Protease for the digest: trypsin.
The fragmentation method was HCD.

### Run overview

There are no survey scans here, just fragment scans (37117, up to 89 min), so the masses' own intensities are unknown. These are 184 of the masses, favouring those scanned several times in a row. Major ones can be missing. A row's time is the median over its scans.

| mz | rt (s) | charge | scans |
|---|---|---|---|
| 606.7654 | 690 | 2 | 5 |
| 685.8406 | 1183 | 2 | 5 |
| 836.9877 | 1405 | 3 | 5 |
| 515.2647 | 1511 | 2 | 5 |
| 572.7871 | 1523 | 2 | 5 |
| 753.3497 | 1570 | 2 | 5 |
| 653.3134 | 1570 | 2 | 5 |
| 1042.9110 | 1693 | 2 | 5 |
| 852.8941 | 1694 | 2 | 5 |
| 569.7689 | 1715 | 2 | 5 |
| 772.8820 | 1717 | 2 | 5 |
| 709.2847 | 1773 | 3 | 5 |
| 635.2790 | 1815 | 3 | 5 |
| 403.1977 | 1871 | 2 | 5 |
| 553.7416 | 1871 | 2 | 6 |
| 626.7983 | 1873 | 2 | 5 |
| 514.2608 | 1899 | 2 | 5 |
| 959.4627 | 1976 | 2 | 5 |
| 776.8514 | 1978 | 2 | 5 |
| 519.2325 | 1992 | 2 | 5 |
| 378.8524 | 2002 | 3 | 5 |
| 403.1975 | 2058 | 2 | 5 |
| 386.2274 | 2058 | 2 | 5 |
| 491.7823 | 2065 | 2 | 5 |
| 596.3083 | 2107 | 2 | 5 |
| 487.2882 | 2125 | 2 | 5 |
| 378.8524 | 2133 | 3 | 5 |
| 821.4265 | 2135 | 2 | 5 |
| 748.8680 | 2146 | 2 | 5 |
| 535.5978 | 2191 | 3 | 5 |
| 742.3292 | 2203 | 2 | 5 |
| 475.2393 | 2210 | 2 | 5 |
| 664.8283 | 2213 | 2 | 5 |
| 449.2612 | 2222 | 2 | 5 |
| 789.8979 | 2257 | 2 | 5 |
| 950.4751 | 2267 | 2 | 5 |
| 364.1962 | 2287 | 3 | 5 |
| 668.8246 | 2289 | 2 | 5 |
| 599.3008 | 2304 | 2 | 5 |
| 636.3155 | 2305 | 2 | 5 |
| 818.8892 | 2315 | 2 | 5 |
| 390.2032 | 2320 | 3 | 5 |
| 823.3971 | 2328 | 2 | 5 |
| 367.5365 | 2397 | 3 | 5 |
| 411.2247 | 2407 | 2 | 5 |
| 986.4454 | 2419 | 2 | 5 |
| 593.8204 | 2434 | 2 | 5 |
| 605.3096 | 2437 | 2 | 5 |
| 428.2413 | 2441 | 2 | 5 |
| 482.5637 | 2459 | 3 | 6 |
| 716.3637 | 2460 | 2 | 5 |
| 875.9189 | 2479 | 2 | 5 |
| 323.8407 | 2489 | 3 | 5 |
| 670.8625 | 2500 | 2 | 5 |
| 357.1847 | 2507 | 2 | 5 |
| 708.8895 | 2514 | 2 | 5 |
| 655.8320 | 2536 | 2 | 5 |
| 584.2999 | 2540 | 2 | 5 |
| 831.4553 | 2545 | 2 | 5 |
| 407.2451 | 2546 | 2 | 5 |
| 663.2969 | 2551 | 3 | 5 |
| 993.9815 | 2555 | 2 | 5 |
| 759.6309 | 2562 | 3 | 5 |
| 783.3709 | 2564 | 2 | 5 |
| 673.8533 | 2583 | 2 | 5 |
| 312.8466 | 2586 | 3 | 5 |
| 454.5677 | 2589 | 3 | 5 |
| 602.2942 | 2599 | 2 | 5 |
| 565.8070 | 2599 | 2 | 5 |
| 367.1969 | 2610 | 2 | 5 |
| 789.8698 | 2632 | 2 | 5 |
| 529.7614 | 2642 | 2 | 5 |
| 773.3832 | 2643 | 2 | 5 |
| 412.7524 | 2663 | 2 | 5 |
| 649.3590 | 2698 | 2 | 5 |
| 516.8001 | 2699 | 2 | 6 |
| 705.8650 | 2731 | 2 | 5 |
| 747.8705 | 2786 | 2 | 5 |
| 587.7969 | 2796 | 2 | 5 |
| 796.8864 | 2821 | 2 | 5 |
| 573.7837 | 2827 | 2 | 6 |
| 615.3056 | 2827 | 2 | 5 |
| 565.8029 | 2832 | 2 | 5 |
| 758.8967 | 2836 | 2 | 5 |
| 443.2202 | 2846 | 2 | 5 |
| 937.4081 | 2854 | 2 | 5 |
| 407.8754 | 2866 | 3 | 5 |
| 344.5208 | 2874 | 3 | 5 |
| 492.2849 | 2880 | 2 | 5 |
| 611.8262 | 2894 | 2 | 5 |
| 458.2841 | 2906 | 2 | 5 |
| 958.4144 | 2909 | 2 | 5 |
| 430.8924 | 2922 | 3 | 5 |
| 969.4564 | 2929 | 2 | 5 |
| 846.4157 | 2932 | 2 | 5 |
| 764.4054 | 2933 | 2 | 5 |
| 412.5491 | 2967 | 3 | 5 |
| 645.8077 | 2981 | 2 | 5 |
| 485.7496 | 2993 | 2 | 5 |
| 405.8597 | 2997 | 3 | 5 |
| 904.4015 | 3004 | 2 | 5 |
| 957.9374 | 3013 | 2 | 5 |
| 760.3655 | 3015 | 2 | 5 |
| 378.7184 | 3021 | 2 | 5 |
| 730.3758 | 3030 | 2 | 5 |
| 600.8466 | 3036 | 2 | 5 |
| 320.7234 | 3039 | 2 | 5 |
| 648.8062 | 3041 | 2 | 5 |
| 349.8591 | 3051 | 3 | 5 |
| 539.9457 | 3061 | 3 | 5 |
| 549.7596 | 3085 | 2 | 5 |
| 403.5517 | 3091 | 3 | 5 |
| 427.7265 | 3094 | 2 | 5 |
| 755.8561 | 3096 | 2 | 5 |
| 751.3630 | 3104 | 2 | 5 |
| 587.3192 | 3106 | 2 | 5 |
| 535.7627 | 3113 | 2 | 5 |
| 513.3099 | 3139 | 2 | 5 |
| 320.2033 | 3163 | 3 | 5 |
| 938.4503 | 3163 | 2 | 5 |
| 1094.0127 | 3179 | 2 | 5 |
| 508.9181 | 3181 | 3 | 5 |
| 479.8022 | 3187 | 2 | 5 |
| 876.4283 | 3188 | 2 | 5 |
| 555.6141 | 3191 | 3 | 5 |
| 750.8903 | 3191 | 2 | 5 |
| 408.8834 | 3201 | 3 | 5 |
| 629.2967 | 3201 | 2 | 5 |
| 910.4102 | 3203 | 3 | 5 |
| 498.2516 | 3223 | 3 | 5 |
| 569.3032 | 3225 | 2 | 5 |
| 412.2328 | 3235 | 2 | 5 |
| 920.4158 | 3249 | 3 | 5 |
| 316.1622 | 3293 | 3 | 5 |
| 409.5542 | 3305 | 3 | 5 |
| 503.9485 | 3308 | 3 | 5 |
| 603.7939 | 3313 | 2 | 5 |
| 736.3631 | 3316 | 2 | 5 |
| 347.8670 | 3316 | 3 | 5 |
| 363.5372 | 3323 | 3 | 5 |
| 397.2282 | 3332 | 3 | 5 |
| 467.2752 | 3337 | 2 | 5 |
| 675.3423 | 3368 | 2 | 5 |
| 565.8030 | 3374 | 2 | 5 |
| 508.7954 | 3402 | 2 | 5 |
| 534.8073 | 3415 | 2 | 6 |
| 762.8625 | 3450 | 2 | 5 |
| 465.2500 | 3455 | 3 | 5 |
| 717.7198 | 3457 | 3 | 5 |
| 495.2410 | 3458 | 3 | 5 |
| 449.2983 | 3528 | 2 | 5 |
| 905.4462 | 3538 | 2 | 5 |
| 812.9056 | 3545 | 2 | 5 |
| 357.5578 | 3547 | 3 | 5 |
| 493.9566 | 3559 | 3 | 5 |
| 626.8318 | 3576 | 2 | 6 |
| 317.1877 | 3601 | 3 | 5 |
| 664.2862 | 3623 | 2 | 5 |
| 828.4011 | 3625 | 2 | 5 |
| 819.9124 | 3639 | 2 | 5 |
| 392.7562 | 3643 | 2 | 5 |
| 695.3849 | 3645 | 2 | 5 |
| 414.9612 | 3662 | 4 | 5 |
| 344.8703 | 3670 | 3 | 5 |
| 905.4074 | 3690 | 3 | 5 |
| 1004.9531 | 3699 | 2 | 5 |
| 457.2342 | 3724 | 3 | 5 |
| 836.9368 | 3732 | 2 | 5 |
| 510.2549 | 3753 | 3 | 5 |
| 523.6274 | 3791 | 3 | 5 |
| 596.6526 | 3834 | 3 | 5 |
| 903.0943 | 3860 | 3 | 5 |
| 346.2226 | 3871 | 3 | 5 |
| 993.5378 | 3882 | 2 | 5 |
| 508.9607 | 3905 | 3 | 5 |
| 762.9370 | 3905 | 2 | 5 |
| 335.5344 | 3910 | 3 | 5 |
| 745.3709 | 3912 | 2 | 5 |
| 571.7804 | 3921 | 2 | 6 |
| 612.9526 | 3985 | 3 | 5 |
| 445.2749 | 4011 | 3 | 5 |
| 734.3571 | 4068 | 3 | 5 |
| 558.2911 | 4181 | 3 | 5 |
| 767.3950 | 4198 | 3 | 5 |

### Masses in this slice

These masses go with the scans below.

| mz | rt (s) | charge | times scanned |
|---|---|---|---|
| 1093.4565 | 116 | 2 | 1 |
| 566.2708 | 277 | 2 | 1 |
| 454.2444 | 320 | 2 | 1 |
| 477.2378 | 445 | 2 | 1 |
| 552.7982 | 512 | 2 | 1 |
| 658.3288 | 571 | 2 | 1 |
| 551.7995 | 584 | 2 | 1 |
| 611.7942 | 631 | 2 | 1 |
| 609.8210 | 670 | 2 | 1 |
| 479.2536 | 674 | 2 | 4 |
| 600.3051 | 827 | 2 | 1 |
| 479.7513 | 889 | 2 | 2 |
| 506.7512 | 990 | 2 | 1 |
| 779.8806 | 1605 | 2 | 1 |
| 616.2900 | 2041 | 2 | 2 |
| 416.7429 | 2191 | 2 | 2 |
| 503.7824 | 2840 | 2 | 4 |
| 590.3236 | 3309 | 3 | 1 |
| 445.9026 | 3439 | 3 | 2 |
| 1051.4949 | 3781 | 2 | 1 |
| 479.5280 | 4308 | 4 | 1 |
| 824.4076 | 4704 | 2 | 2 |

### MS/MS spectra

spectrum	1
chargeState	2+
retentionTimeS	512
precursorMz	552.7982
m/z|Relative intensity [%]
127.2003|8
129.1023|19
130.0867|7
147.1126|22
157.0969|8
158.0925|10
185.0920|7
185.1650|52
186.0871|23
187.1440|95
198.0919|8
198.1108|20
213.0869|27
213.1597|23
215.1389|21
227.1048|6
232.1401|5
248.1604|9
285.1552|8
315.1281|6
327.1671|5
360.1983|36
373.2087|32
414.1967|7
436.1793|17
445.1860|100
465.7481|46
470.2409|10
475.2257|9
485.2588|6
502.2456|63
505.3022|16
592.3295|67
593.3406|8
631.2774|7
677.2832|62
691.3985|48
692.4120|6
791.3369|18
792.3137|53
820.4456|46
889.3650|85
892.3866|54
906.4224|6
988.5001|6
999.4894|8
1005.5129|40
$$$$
Peptide: VGQEVSGTVTK
Match confidence: 99%
Annotated peaks:
129.10 → a2
130.09 → y1-17
147.11 → y1
157.10 → b2
248.16 → y2
285.16 → b3
315.13 → int(GQE)
414.20 → b4
465.75 → y9-18^2+
505.30 → y5
592.33 → y6
691.40 → y7
820.45 → y8
988.50 → y10-17
1005.51 → y10

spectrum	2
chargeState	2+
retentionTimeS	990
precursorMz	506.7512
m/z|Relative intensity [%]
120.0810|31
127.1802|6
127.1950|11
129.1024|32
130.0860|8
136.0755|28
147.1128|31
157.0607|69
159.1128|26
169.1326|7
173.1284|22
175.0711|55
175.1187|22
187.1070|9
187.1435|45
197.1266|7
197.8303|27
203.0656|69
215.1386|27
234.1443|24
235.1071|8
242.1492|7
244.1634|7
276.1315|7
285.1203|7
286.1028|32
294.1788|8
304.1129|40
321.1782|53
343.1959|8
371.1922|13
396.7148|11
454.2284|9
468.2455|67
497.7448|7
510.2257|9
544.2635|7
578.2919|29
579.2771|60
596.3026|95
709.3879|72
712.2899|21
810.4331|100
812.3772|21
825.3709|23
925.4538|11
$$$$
Peptide: SN(+0.98)TLQFSSK
Match confidence: 98%
Annotated peaks:
120.08 → immonium F
129.10 → y1-18
130.09 → y1-17
147.11 → y1
175.07 → a2
187.14 → int(TL-28)
197.13 → int(TL-18)
203.07 → b2
215.14 → int(TL)
234.14 → y2
235.11 → int(FS)
242.15 → int(LQ)
276.13 → int(QF)
286.10 → b3-18
304.11 → b3
321.18 → y3
343.20 → int(TLQ)
396.71 → y7-18^2+
454.23 → y8-18^2+
468.25 → y4
497.74 → precursor-18^2+
578.29 → y5-18
579.28 → y5-17
596.30 → y5
709.39 → y6
810.43 → y7
925.45 → y8

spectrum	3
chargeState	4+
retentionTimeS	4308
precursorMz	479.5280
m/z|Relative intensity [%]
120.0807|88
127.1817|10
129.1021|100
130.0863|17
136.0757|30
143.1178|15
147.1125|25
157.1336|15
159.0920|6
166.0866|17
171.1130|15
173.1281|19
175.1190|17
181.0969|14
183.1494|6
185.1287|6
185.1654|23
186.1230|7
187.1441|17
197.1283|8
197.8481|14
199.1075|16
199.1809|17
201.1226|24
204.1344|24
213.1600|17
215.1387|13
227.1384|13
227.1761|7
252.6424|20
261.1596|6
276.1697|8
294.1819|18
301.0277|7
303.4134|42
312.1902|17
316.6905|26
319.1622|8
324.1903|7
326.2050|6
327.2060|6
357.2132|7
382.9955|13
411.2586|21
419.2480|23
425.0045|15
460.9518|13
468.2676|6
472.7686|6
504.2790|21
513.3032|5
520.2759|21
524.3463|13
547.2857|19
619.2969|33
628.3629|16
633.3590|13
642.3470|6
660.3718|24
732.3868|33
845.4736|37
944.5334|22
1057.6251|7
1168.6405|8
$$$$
Peptide: FKVDGIPTLVILDGKDGK
Match confidence: 99%
Annotated peaks:
120.08 → immonium F
129.10 → y1-18
130.09 → y1-17
147.11 → y1
186.12 → y2-18
204.13 → y2
252.64 → y5^2+
276.17 → b2
294.18 → int(IPT-18)
312.19 → int(IPT)
319.16 → y3
411.26 → int(PTLV)
419.25 → y12^3+
472.77 → y9^2+
504.28 → y5
524.35 → int(PTLVI)
547.29 → b5
619.30 → y6
628.36 → y12^2+
660.37 → b6
732.39 → y7
845.47 → y8
944.53 → y9
1057.63 → y10

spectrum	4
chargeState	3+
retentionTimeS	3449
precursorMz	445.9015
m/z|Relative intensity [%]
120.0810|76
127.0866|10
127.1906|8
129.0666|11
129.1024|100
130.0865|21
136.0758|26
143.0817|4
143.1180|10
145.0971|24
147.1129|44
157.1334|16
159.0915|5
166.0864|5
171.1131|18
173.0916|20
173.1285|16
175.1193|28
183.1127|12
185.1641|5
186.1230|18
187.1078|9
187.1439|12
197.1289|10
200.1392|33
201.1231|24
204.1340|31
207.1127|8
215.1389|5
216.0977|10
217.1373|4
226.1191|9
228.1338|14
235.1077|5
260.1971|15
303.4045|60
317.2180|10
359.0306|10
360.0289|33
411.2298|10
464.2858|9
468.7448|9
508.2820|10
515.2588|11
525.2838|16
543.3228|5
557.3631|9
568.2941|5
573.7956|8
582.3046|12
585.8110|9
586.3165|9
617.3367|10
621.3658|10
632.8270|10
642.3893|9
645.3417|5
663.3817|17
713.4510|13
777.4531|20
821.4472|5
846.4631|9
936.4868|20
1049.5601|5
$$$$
Peptide: ATNLDNKDFLGK
Match confidence: 99%
Annotated peaks:
120.08 → immonium F
129.10 → y1-18
130.09 → y1-17
145.10 → a2
147.11 → y1
173.09 → b2
186.12 → y2-18
187.11 → y2-17
204.13 → y2
317.22 → y3
411.23 → y7^2+
464.29 → y4
468.74 → y8^2+
525.28 → y9^2+
573.80 → y10-17^2+
582.30 → y10^2+
632.83 → y11^2+
821.45 → y7
1049.56 → y9

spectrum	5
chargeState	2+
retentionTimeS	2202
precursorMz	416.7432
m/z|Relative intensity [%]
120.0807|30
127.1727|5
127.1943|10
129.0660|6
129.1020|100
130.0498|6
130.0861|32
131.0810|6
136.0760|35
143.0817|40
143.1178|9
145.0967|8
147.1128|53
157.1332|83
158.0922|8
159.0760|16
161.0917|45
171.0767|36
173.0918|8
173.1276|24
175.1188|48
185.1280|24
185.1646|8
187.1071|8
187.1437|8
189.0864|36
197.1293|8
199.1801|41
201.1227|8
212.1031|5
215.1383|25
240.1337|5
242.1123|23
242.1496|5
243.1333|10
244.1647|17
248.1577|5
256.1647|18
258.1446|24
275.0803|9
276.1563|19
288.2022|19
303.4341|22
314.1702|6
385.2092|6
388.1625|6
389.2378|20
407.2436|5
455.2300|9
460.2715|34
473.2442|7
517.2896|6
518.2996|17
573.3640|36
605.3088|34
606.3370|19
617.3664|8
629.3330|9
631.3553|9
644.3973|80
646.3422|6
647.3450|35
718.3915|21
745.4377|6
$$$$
Peptide: STALALEK
Match confidence: 99%
Annotated peaks:
129.10 → y1-18
130.09 → y1-17
147.11 → y1
161.09 → a2
171.08 → b2-18
189.09 → b2
242.11 → b3-18
256.16 → int(ALA)
258.14 → y2-18
276.16 → y2
314.17 → int(ALE)
389.24 → y3
460.27 → y4
573.36 → y5
644.40 → y6
745.44 → y7

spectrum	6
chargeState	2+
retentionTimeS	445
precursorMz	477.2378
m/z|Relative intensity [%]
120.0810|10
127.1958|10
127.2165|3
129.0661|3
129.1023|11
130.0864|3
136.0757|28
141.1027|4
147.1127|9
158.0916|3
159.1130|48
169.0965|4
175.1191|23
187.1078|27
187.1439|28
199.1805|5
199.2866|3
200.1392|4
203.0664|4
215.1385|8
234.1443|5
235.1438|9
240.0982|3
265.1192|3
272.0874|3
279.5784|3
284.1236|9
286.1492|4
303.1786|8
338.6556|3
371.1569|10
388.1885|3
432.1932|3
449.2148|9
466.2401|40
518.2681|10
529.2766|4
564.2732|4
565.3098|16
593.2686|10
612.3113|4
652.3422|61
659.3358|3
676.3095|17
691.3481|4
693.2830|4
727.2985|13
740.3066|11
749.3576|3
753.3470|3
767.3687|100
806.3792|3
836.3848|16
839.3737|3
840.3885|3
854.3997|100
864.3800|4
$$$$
Peptide: VSDSVYQR
Match confidence: 99%
Annotated peaks:
136.08 → immonium Y
158.09 → y1-17
159.11 → a2
169.10 → b2-18
175.12 → y1
187.11 → b2
203.07 → int(SD)
284.12 → b3-18
286.15 → y2-17
303.18 → y2
371.16 → b4-18
449.21 → y3-17
466.24 → y3
565.31 → y4
652.34 → y5
749.36 → y6-18
767.37 → y6
836.38 → y7-18
854.40 → y7

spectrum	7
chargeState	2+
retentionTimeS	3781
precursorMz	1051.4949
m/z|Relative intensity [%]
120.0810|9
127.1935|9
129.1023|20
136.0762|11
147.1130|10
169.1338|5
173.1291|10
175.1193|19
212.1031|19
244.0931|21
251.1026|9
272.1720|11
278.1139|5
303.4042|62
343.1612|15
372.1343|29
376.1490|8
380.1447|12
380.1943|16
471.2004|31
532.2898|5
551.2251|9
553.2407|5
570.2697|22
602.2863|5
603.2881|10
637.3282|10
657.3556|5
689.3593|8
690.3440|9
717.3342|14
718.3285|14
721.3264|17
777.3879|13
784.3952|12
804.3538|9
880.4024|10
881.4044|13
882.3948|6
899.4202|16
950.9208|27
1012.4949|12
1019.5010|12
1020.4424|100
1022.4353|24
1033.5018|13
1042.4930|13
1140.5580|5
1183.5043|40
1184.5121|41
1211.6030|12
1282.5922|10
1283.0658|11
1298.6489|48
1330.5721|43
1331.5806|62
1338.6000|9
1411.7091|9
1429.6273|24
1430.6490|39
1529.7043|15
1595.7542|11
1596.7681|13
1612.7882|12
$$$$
Peptide: DQVM(+15.99)SNLSAQLDFTNFQK
Match confidence: 99%
Annotated peaks:
120.08 → immonium F
129.10 → y1-18
147.11 → y1
244.09 → b2
343.16 → b3
637.33 → y5
784.40 → y6
804.35 → b7
880.40 → y15^2+
881.40 → y7-18
882.39 → y7-17
899.42 → y7
1012.49 → y8
1042.49 → precursor-18^2+
1140.56 → y9
1211.60 → y10
1298.65 → y11
1411.71 → y12
1595.75 → y14-17
1596.77 → y14-17 13C
1612.79 → y14
Probably co-isolated: SIPNC(+57.02)VVFYPSDAVSC(+57.02)ER, charge 2, m/z 1050.48; its peaks: y1 175.12, y4 551.23, y6 721.33, y9 1020.44, y10 1183.50, y11 1330.57, y12 1429.63

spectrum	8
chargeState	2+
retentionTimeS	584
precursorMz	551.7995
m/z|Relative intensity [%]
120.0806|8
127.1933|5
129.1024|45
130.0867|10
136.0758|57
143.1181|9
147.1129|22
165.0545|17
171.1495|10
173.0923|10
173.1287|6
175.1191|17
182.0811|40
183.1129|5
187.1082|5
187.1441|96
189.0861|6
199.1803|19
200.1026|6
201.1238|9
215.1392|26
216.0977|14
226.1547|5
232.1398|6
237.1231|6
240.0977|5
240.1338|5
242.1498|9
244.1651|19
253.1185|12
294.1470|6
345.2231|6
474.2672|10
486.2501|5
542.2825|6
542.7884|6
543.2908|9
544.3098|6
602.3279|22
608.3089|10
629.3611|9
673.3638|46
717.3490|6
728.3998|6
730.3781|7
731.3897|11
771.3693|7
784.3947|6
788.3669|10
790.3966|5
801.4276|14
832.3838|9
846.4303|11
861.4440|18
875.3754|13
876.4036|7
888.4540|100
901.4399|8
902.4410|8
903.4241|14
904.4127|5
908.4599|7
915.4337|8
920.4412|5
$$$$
Peptide: TLSQAQEVAR
Match confidence: 99%
Annotated peaks:
175.12 → y1
187.14 → a2
215.14 → b2
345.22 → y3
474.27 → y4
542.79 → precursor-18^2+
543.29 → precursor-18^2+ 13C
602.33 → y5
673.36 → y6
784.39 → y7-17
801.43 → y7
888.45 → y8

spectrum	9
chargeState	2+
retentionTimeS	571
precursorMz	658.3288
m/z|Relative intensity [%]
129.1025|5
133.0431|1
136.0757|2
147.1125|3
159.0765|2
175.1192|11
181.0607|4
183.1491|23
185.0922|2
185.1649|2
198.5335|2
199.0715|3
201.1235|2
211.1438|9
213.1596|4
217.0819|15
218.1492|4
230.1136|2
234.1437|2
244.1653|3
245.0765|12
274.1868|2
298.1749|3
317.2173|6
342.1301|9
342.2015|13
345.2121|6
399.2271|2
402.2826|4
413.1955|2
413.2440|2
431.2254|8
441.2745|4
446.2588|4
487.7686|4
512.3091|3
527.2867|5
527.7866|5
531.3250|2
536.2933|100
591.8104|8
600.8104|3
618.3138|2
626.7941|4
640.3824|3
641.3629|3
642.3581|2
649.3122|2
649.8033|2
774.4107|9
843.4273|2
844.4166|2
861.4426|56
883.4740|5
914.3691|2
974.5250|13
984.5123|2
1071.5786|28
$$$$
Peptide: DEPISDQEKVR
Match confidence: 99%
Annotated peaks:
175.12 → y1
183.15 → int(PI-28)
201.12 → int(IS)
211.14 → int(PI)
217.08 → a2
245.08 → b2
274.19 → y2
298.17 → int(PIS)
342.13 → b3
402.28 → y3
431.23 → y7^2+
487.77 → y8^2+
527.29 → y9-18^2+
527.79 → y9-18^2+ 13C
531.33 → y4
536.29 → y9^2+
591.81 → y10-18^2+
600.81 → y10^2+
642.36 → y5-17
774.41 → y6
843.43 → y7-18
844.42 → y7-17
861.44 → y7
914.37 → b8
974.53 → y8
1071.58 → y9

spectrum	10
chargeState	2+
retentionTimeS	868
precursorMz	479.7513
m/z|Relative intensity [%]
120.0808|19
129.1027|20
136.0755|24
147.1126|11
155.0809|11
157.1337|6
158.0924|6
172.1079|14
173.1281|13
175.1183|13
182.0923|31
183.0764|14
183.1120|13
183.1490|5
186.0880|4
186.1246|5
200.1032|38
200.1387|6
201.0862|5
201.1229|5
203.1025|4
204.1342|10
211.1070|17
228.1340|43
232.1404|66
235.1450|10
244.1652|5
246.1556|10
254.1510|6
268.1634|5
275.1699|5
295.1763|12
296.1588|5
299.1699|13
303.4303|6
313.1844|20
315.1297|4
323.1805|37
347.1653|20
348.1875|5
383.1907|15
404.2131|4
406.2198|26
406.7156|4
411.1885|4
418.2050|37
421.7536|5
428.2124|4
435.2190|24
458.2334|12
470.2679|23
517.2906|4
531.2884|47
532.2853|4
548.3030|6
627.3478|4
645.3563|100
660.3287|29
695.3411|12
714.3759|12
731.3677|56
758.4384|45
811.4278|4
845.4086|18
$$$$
Peptide: LNAELAN(+0.98)GR
Match confidence: 50%
Other candidates: LNAEIAN(+0.98)GR (50%)
Leucine and isoleucine cannot be told apart here.
Annotated peaks (best match):
158.09 → y1-17
175.12 → y1
200.14 → a2
211.11 → b2-17
228.13 → b2
232.14 → y2
299.17 → b3
315.13 → int(NAE)
347.17 → y3
411.19 → b4-17
418.21 → y4
428.21 → b4
531.29 → y5
660.33 → y6
731.37 → y7
845.41 → y8

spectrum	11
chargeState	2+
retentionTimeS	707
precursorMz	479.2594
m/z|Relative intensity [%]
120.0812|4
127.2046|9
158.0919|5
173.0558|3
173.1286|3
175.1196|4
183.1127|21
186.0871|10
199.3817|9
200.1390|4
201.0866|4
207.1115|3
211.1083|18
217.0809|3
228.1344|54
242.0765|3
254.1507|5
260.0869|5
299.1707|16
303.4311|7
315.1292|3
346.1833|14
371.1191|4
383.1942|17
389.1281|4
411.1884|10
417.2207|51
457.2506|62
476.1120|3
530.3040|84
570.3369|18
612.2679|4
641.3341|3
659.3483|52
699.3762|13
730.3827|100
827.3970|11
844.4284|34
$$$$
Peptide: LNAELANGR
Match confidence: 50%
Other candidates: LNAEIANGR (50%)
Leucine and isoleucine cannot be told apart here.
Annotated peaks (best match):
158.09 → y1-17
175.12 → y1
186.09 → int(NA)
200.14 → a2
201.09 → int(AE)
211.11 → b2-17
228.13 → b2
299.17 → b3
315.13 → int(NAE)
346.18 → y3
411.19 → b4-17
417.22 → y4
530.30 → y5
641.33 → y6-18
659.35 → y6
730.38 → y7
827.40 → y8-17
844.43 → y8
Probably co-isolated: DGSELPNAR, charge 2, m/z 479.73; its peaks: b2 173.06, b3 260.09, b4 389.13, y4 457.25, y5 570.34, y6 699.38

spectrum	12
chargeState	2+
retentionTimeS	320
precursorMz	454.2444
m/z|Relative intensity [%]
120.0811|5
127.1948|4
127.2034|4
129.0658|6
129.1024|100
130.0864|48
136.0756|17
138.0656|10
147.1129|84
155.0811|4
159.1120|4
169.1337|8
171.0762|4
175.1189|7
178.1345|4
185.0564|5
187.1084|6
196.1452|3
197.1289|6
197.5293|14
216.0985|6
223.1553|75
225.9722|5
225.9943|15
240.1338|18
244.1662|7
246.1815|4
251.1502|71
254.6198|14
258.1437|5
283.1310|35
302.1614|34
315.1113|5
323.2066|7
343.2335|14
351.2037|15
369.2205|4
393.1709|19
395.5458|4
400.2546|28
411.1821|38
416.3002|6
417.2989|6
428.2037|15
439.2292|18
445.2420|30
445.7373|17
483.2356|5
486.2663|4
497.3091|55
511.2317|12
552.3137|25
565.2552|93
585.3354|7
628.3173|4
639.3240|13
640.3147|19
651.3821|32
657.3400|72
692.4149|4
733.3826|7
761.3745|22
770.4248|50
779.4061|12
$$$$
Peptide: HLC(+57.02)PGPVK
Match confidence: 99%
Annotated peaks:
129.10 → y1-18
130.09 → y1-17
147.11 → y1
155.08 → int(PG)
169.13 → int(PV-28)
197.13 → int(PV)
223.16 → a2
246.18 → y2
251.15 → b2
254.62 → b4^2+
283.13 → b5^2+
315.11 → int(C(+57.02)PG)
343.23 → y3
351.20 → int(PGPV)
393.17 → b3-18
400.25 → y4
411.18 → b3
445.24 → precursor-18^2+
497.31 → y5
565.26 → b5
640.31 → y6-17
657.34 → y6
733.38 → a7
761.37 → b7
770.42 → y7

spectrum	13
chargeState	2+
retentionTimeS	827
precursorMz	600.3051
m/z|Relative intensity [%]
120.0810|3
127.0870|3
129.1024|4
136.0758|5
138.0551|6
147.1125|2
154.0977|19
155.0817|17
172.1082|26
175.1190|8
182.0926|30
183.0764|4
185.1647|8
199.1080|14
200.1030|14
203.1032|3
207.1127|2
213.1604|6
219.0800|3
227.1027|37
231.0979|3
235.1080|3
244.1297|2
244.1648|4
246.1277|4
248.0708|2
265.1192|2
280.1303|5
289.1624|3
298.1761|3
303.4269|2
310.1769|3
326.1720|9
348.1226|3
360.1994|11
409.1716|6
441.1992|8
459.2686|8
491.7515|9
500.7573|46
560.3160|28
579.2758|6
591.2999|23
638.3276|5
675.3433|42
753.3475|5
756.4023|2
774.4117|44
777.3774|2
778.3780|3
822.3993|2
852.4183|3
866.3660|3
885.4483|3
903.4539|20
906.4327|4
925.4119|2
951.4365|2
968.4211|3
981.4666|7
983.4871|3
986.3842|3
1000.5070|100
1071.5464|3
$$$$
Peptide: QAPEVDTVANR
Match confidence: 99%
Annotated peaks:
172.11 → a2
175.12 → y1
182.09 → b2-18
183.08 → b2-17
199.11 → int(PE-28)
200.10 → b2
227.10 → int(PE)
280.13 → b3-17
289.16 → y2
326.17 → int(PEV)
360.20 → y3
409.17 → b4-17
441.20 → int(PEVD)
459.27 → y4
491.75 → y9-18^2+
500.76 → y9^2+
560.32 → y5
591.30 → precursor-18^2+
675.34 → y6
756.40 → y7-18
774.41 → y7
822.40 → b8-18
885.45 → y8-18
903.45 → y8
983.49 → y9-17
1000.51 → y9
1071.55 → y10

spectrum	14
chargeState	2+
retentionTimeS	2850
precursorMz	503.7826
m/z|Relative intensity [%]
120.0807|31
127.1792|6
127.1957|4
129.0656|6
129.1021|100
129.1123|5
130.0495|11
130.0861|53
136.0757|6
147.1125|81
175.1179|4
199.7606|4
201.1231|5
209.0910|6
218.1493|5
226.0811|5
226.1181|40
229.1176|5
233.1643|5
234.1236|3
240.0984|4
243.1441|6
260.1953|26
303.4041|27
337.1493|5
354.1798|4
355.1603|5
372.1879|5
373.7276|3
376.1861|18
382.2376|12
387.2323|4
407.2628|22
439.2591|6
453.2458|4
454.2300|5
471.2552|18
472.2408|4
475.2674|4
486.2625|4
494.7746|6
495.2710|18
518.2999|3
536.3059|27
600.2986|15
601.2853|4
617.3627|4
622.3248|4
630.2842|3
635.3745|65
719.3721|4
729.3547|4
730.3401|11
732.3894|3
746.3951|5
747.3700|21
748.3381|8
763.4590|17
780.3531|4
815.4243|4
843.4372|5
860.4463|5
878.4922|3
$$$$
Peptide: KNEVFELK
Match confidence: 90%
Annotated peaks:
120.08 → immonium F
129.10 → y1-18
130.09 → y1-17
147.11 → y1
201.12 → int(EV-28)
226.12 → b2-17
229.12 → int(EV)
243.14 → b2
260.20 → y2
354.18 → b3-18
355.16 → b3-17
372.19 → b3
376.19 → int(EVF)
453.25 → b4-18
454.23 → b4-17
471.26 → b4
494.77 → precursor-18^2+
495.27 → precursor-17^2+
518.30 → y4-18
536.31 → y4
617.36 → y5-18
635.37 → y5
719.37 → a6
729.35 → b6-18
730.34 → b6-17
747.37 → b6
860.45 → b7

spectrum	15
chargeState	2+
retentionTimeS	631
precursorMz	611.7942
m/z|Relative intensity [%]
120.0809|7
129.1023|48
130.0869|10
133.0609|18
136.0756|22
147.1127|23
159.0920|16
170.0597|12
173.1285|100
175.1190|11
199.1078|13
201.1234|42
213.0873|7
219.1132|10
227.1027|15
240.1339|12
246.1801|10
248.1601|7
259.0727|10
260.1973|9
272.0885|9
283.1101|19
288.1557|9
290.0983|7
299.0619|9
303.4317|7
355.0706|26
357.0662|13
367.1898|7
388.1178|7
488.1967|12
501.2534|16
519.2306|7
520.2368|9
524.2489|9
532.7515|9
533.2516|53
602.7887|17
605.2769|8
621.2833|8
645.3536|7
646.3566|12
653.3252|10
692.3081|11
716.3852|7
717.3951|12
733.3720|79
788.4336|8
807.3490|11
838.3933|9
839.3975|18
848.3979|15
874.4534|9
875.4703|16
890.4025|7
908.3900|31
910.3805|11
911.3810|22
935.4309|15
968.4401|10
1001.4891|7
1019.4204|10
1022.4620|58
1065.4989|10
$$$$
Peptide: SLSSTEPTDSAK
Match confidence: 85%
Other candidates: none of these (15%)
Annotated peaks:
129.10 → y1-18
130.09 → y1-17
147.11 → y1
173.13 → a2
201.12 → b2
288.16 → b3
602.79 → precursor-18^2+
605.28 → b6
848.40 → y8
935.43 → y9
1022.46 → y10

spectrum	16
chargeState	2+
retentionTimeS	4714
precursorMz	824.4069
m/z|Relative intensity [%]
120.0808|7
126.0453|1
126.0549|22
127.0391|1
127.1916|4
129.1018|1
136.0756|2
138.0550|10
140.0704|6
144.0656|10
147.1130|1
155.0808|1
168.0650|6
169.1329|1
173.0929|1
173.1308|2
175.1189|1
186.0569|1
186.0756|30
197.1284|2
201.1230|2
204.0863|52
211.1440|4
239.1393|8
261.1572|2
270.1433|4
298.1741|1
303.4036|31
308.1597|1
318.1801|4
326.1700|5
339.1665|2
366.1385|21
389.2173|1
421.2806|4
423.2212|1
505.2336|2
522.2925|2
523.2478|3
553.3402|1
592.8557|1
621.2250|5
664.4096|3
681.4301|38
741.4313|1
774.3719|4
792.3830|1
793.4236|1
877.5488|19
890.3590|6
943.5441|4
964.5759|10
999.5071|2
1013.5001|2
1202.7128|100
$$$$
Peptide: no peptide assigned

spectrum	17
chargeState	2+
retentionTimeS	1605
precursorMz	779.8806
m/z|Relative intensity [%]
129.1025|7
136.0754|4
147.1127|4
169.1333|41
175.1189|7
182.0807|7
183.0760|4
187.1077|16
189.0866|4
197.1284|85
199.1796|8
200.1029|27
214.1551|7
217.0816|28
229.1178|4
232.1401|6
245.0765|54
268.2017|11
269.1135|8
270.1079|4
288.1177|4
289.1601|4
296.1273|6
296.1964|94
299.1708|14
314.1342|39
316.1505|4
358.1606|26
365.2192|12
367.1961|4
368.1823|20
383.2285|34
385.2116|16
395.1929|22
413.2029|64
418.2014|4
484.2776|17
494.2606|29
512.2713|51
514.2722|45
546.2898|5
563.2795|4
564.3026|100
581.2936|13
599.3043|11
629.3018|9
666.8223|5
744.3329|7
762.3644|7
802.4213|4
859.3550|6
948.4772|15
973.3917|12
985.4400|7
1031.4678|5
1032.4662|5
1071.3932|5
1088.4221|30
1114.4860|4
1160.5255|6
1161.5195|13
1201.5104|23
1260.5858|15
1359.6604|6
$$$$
Peptide: AQVVEDDGQVVENR selected as M+1
Match confidence: 55%
Other candidates: none of these (45%)
Annotated peaks:
175.12 → y1
183.08 → b2-17
200.10 → b2
289.16 → y2
299.17 → b3
418.20 → y3
599.30 → y5-17
1031.47 → y9
1032.47 → y9 13C
1160.53 → y10
1161.52 → y10 13C

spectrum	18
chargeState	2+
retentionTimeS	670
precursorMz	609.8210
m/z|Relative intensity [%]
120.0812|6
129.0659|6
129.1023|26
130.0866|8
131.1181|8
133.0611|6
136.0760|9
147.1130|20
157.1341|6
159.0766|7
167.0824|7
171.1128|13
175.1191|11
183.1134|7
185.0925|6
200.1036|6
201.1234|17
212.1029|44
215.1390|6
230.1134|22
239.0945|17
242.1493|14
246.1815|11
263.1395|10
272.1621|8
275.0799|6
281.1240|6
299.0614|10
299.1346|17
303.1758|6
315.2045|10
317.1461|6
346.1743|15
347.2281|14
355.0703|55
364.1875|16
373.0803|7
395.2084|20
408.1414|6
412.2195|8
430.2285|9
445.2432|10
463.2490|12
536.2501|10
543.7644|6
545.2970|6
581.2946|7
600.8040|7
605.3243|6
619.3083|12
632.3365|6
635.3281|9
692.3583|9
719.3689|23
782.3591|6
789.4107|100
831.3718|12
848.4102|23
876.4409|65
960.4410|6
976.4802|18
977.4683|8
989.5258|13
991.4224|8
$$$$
Peptide: ASALSPSAASGATK
Match confidence: 99%
Annotated peaks:
129.07 → int(GA)
129.10 → y1-18
130.09 → y1-17
147.11 → y1
159.08 → b2
167.08 → int(SP-18)
183.11 → int(LS-18)
185.09 → int(SP)
201.12 → int(LS)
212.10 → b3-18
230.11 → b3
272.16 → int(SAL)
317.15 → int(SAAS)
395.21 → y9^2+
412.22 → b5-18
430.23 → b5
445.24 → y5-18
463.25 → y5
605.32 → y7
692.36 → y8
789.41 → y9
876.44 → y10
989.53 → y11

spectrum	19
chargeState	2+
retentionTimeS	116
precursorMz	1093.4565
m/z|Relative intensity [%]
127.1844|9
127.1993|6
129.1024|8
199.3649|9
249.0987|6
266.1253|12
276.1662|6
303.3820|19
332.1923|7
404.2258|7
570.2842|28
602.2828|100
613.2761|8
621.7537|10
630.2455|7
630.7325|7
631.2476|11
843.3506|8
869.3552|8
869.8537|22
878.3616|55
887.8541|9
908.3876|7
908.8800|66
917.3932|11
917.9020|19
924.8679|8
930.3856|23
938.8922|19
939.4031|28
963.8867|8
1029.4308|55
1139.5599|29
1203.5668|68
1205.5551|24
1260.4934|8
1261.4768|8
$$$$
Peptide: unidentified

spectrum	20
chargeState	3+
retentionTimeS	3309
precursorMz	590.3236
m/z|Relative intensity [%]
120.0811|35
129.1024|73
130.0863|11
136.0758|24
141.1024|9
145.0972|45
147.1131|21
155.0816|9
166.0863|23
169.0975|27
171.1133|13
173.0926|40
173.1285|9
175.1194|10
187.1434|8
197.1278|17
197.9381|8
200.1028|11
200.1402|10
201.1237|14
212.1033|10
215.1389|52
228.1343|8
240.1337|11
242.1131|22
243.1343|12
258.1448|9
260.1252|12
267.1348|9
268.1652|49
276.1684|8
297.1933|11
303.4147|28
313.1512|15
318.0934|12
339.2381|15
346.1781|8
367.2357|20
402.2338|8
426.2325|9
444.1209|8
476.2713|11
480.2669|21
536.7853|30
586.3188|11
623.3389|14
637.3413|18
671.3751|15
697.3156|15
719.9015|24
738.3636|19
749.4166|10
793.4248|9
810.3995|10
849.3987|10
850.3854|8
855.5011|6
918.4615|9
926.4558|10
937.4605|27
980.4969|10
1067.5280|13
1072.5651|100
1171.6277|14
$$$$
Peptide: TASAPAVVPSGDKIGEAAK
Match confidence: 90%
Annotated peaks:
129.10 → y1-18
130.09 → y1-17
145.10 → y3^2+
147.11 → y1
155.08 → b2-18
173.09 → b2
200.14 → y2-18
201.12 → y2-17
240.13 → int(APA)
242.11 → b3-18
260.13 → b3
268.17 → int(PAV)
313.15 → b4-18
367.24 → int(PAVV)
536.79 → y11^2+
586.32 → y12^2+
671.38 → y14^2+
719.90 → y15^2+
1072.57 → y11
1171.63 → y12

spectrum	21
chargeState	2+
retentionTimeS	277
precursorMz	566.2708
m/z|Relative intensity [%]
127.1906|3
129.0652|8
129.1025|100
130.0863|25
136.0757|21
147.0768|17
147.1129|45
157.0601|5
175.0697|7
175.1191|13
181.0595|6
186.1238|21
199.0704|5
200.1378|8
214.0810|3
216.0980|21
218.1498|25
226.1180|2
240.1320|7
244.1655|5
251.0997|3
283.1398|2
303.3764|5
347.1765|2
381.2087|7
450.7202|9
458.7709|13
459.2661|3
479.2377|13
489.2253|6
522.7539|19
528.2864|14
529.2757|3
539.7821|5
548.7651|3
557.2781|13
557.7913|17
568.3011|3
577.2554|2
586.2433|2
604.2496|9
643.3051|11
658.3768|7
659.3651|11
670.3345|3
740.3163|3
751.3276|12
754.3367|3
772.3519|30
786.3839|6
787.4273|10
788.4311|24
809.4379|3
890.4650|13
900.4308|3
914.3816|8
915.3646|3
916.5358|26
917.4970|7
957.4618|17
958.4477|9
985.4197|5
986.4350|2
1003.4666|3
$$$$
Peptide: SSGKEDFYAK
Match confidence: 99%
Annotated peaks:
129.10 → y1-18
130.09 → y1-17
136.08 → immonium Y
147.08 → a2
147.11 → y1
157.06 → b2-18
175.07 → b2
186.12 → int(GK)
200.14 → y2-18
214.08 → b3-18
218.15 → y2
381.21 → y3
450.72 → y7^2+
479.24 → y8^2+
489.23 → b5
522.75 → y9^2+
528.29 → y4
586.24 → b6-18
604.25 → b6
643.31 → y5
751.33 → b7
754.34 → y6-18
772.35 → y6
900.43 → y7
914.38 → b8
957.46 → y8
985.42 → b9

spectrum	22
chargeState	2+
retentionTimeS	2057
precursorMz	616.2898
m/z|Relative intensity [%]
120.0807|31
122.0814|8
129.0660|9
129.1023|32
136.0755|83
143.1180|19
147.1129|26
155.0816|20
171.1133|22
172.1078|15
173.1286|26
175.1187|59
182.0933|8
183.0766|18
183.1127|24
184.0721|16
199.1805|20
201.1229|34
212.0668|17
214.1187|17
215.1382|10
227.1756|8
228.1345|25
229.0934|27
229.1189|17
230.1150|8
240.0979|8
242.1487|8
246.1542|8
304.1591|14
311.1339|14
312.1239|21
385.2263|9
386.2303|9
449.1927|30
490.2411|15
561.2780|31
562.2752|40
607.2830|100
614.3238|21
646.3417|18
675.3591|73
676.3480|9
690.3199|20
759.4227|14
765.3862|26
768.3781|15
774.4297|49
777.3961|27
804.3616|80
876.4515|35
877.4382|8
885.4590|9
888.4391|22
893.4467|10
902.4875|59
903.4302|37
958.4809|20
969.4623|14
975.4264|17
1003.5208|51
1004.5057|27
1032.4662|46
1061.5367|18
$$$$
Peptide: QAEVNEAWER
Match confidence: 99%
Annotated peaks:
172.11 → a2
175.12 → y1
182.09 → b2-18
183.08 → b2-17
304.16 → y2
311.13 → b3-18
490.24 → y3
561.28 → y4
607.28 → precursor-18^2+
690.32 → y5
804.36 → y6
903.43 → y7
1032.47 → y8
Probably co-isolated: NNTQVLINC(+57.02)R, charge 2, m/z 616.31; its peaks: b2 229.09, y3 449.19, y4 562.28, y5 675.36, y6 774.43, y7 902.49

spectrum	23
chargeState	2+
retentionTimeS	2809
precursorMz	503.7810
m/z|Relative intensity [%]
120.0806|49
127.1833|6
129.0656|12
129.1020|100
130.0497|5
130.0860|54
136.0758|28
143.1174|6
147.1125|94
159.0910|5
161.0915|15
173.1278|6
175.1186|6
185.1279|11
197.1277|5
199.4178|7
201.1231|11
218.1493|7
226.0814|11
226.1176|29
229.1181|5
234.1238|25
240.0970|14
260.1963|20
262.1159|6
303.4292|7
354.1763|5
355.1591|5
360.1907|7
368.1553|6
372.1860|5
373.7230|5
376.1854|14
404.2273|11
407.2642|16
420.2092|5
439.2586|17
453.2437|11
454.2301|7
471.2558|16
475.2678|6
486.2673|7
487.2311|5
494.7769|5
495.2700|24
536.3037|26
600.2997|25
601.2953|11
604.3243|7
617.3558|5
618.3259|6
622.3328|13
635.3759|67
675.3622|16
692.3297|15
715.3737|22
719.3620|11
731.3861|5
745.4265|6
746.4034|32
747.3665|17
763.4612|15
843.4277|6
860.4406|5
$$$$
The same precursor as scan 14. Recurring here: that scan's b3, b4, b6, y1, y2, y4 and y5.
Peptide: KNEVFELK
Match confidence: 98%
Annotated peaks:
120.08 → immonium F
129.10 → y1-18
130.09 → y1-17
147.11 → y1
201.12 → int(EV-28)
226.12 → b2-17
229.12 → int(EV)
260.20 → y2
354.18 → b3-18
355.16 → b3-17
372.19 → b3
376.19 → int(EVF)
453.24 → b4-18
454.23 → b4-17
471.26 → b4
494.78 → precursor-18^2+
495.27 → precursor-17^2+
536.30 → y4
601.30 → b5-17
618.33 → b5
635.38 → y5
746.40 → y6-18
747.37 → b6
843.43 → b7-17

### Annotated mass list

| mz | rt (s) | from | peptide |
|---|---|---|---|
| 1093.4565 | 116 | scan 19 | unknown |
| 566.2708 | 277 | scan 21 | SSGKEDFYAK |
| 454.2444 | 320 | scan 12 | HLC(+57.02)PGPVK |
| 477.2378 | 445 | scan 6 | VSDSVYQR |
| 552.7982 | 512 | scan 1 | VGQEVSGTVTK |
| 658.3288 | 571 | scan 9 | DEPISDQEKVR |
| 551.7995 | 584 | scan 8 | TLSQAQEVAR |
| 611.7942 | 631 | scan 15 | SLSSTEPTDSAK |
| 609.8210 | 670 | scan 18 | ASALSPSAASGATK |
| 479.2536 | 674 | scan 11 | LNAELANGR (I or L uncertain) |
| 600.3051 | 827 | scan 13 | QAPEVDTVANR |
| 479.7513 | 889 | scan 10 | LNAELAN(+0.98)GR (I or L uncertain) |
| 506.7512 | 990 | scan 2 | SN(+0.98)TLQFSSK |
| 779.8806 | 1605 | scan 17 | AQVVEDDGQVVENR selected as M+1 (uncertain) |
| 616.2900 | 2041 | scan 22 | QAEVNEAWER |
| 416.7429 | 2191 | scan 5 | STALALEK |
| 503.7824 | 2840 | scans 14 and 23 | KNEVFELK |
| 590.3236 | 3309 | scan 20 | TASAPAVVPSGDKIGEAAK |
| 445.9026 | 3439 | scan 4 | ATNLDNKDFLGK |
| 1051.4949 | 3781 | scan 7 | DQVM(+15.99)SNLSAQLDFTNFQK |
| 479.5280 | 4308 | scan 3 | FKVDGIPTLVILDGKDGK |
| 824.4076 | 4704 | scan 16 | unknown |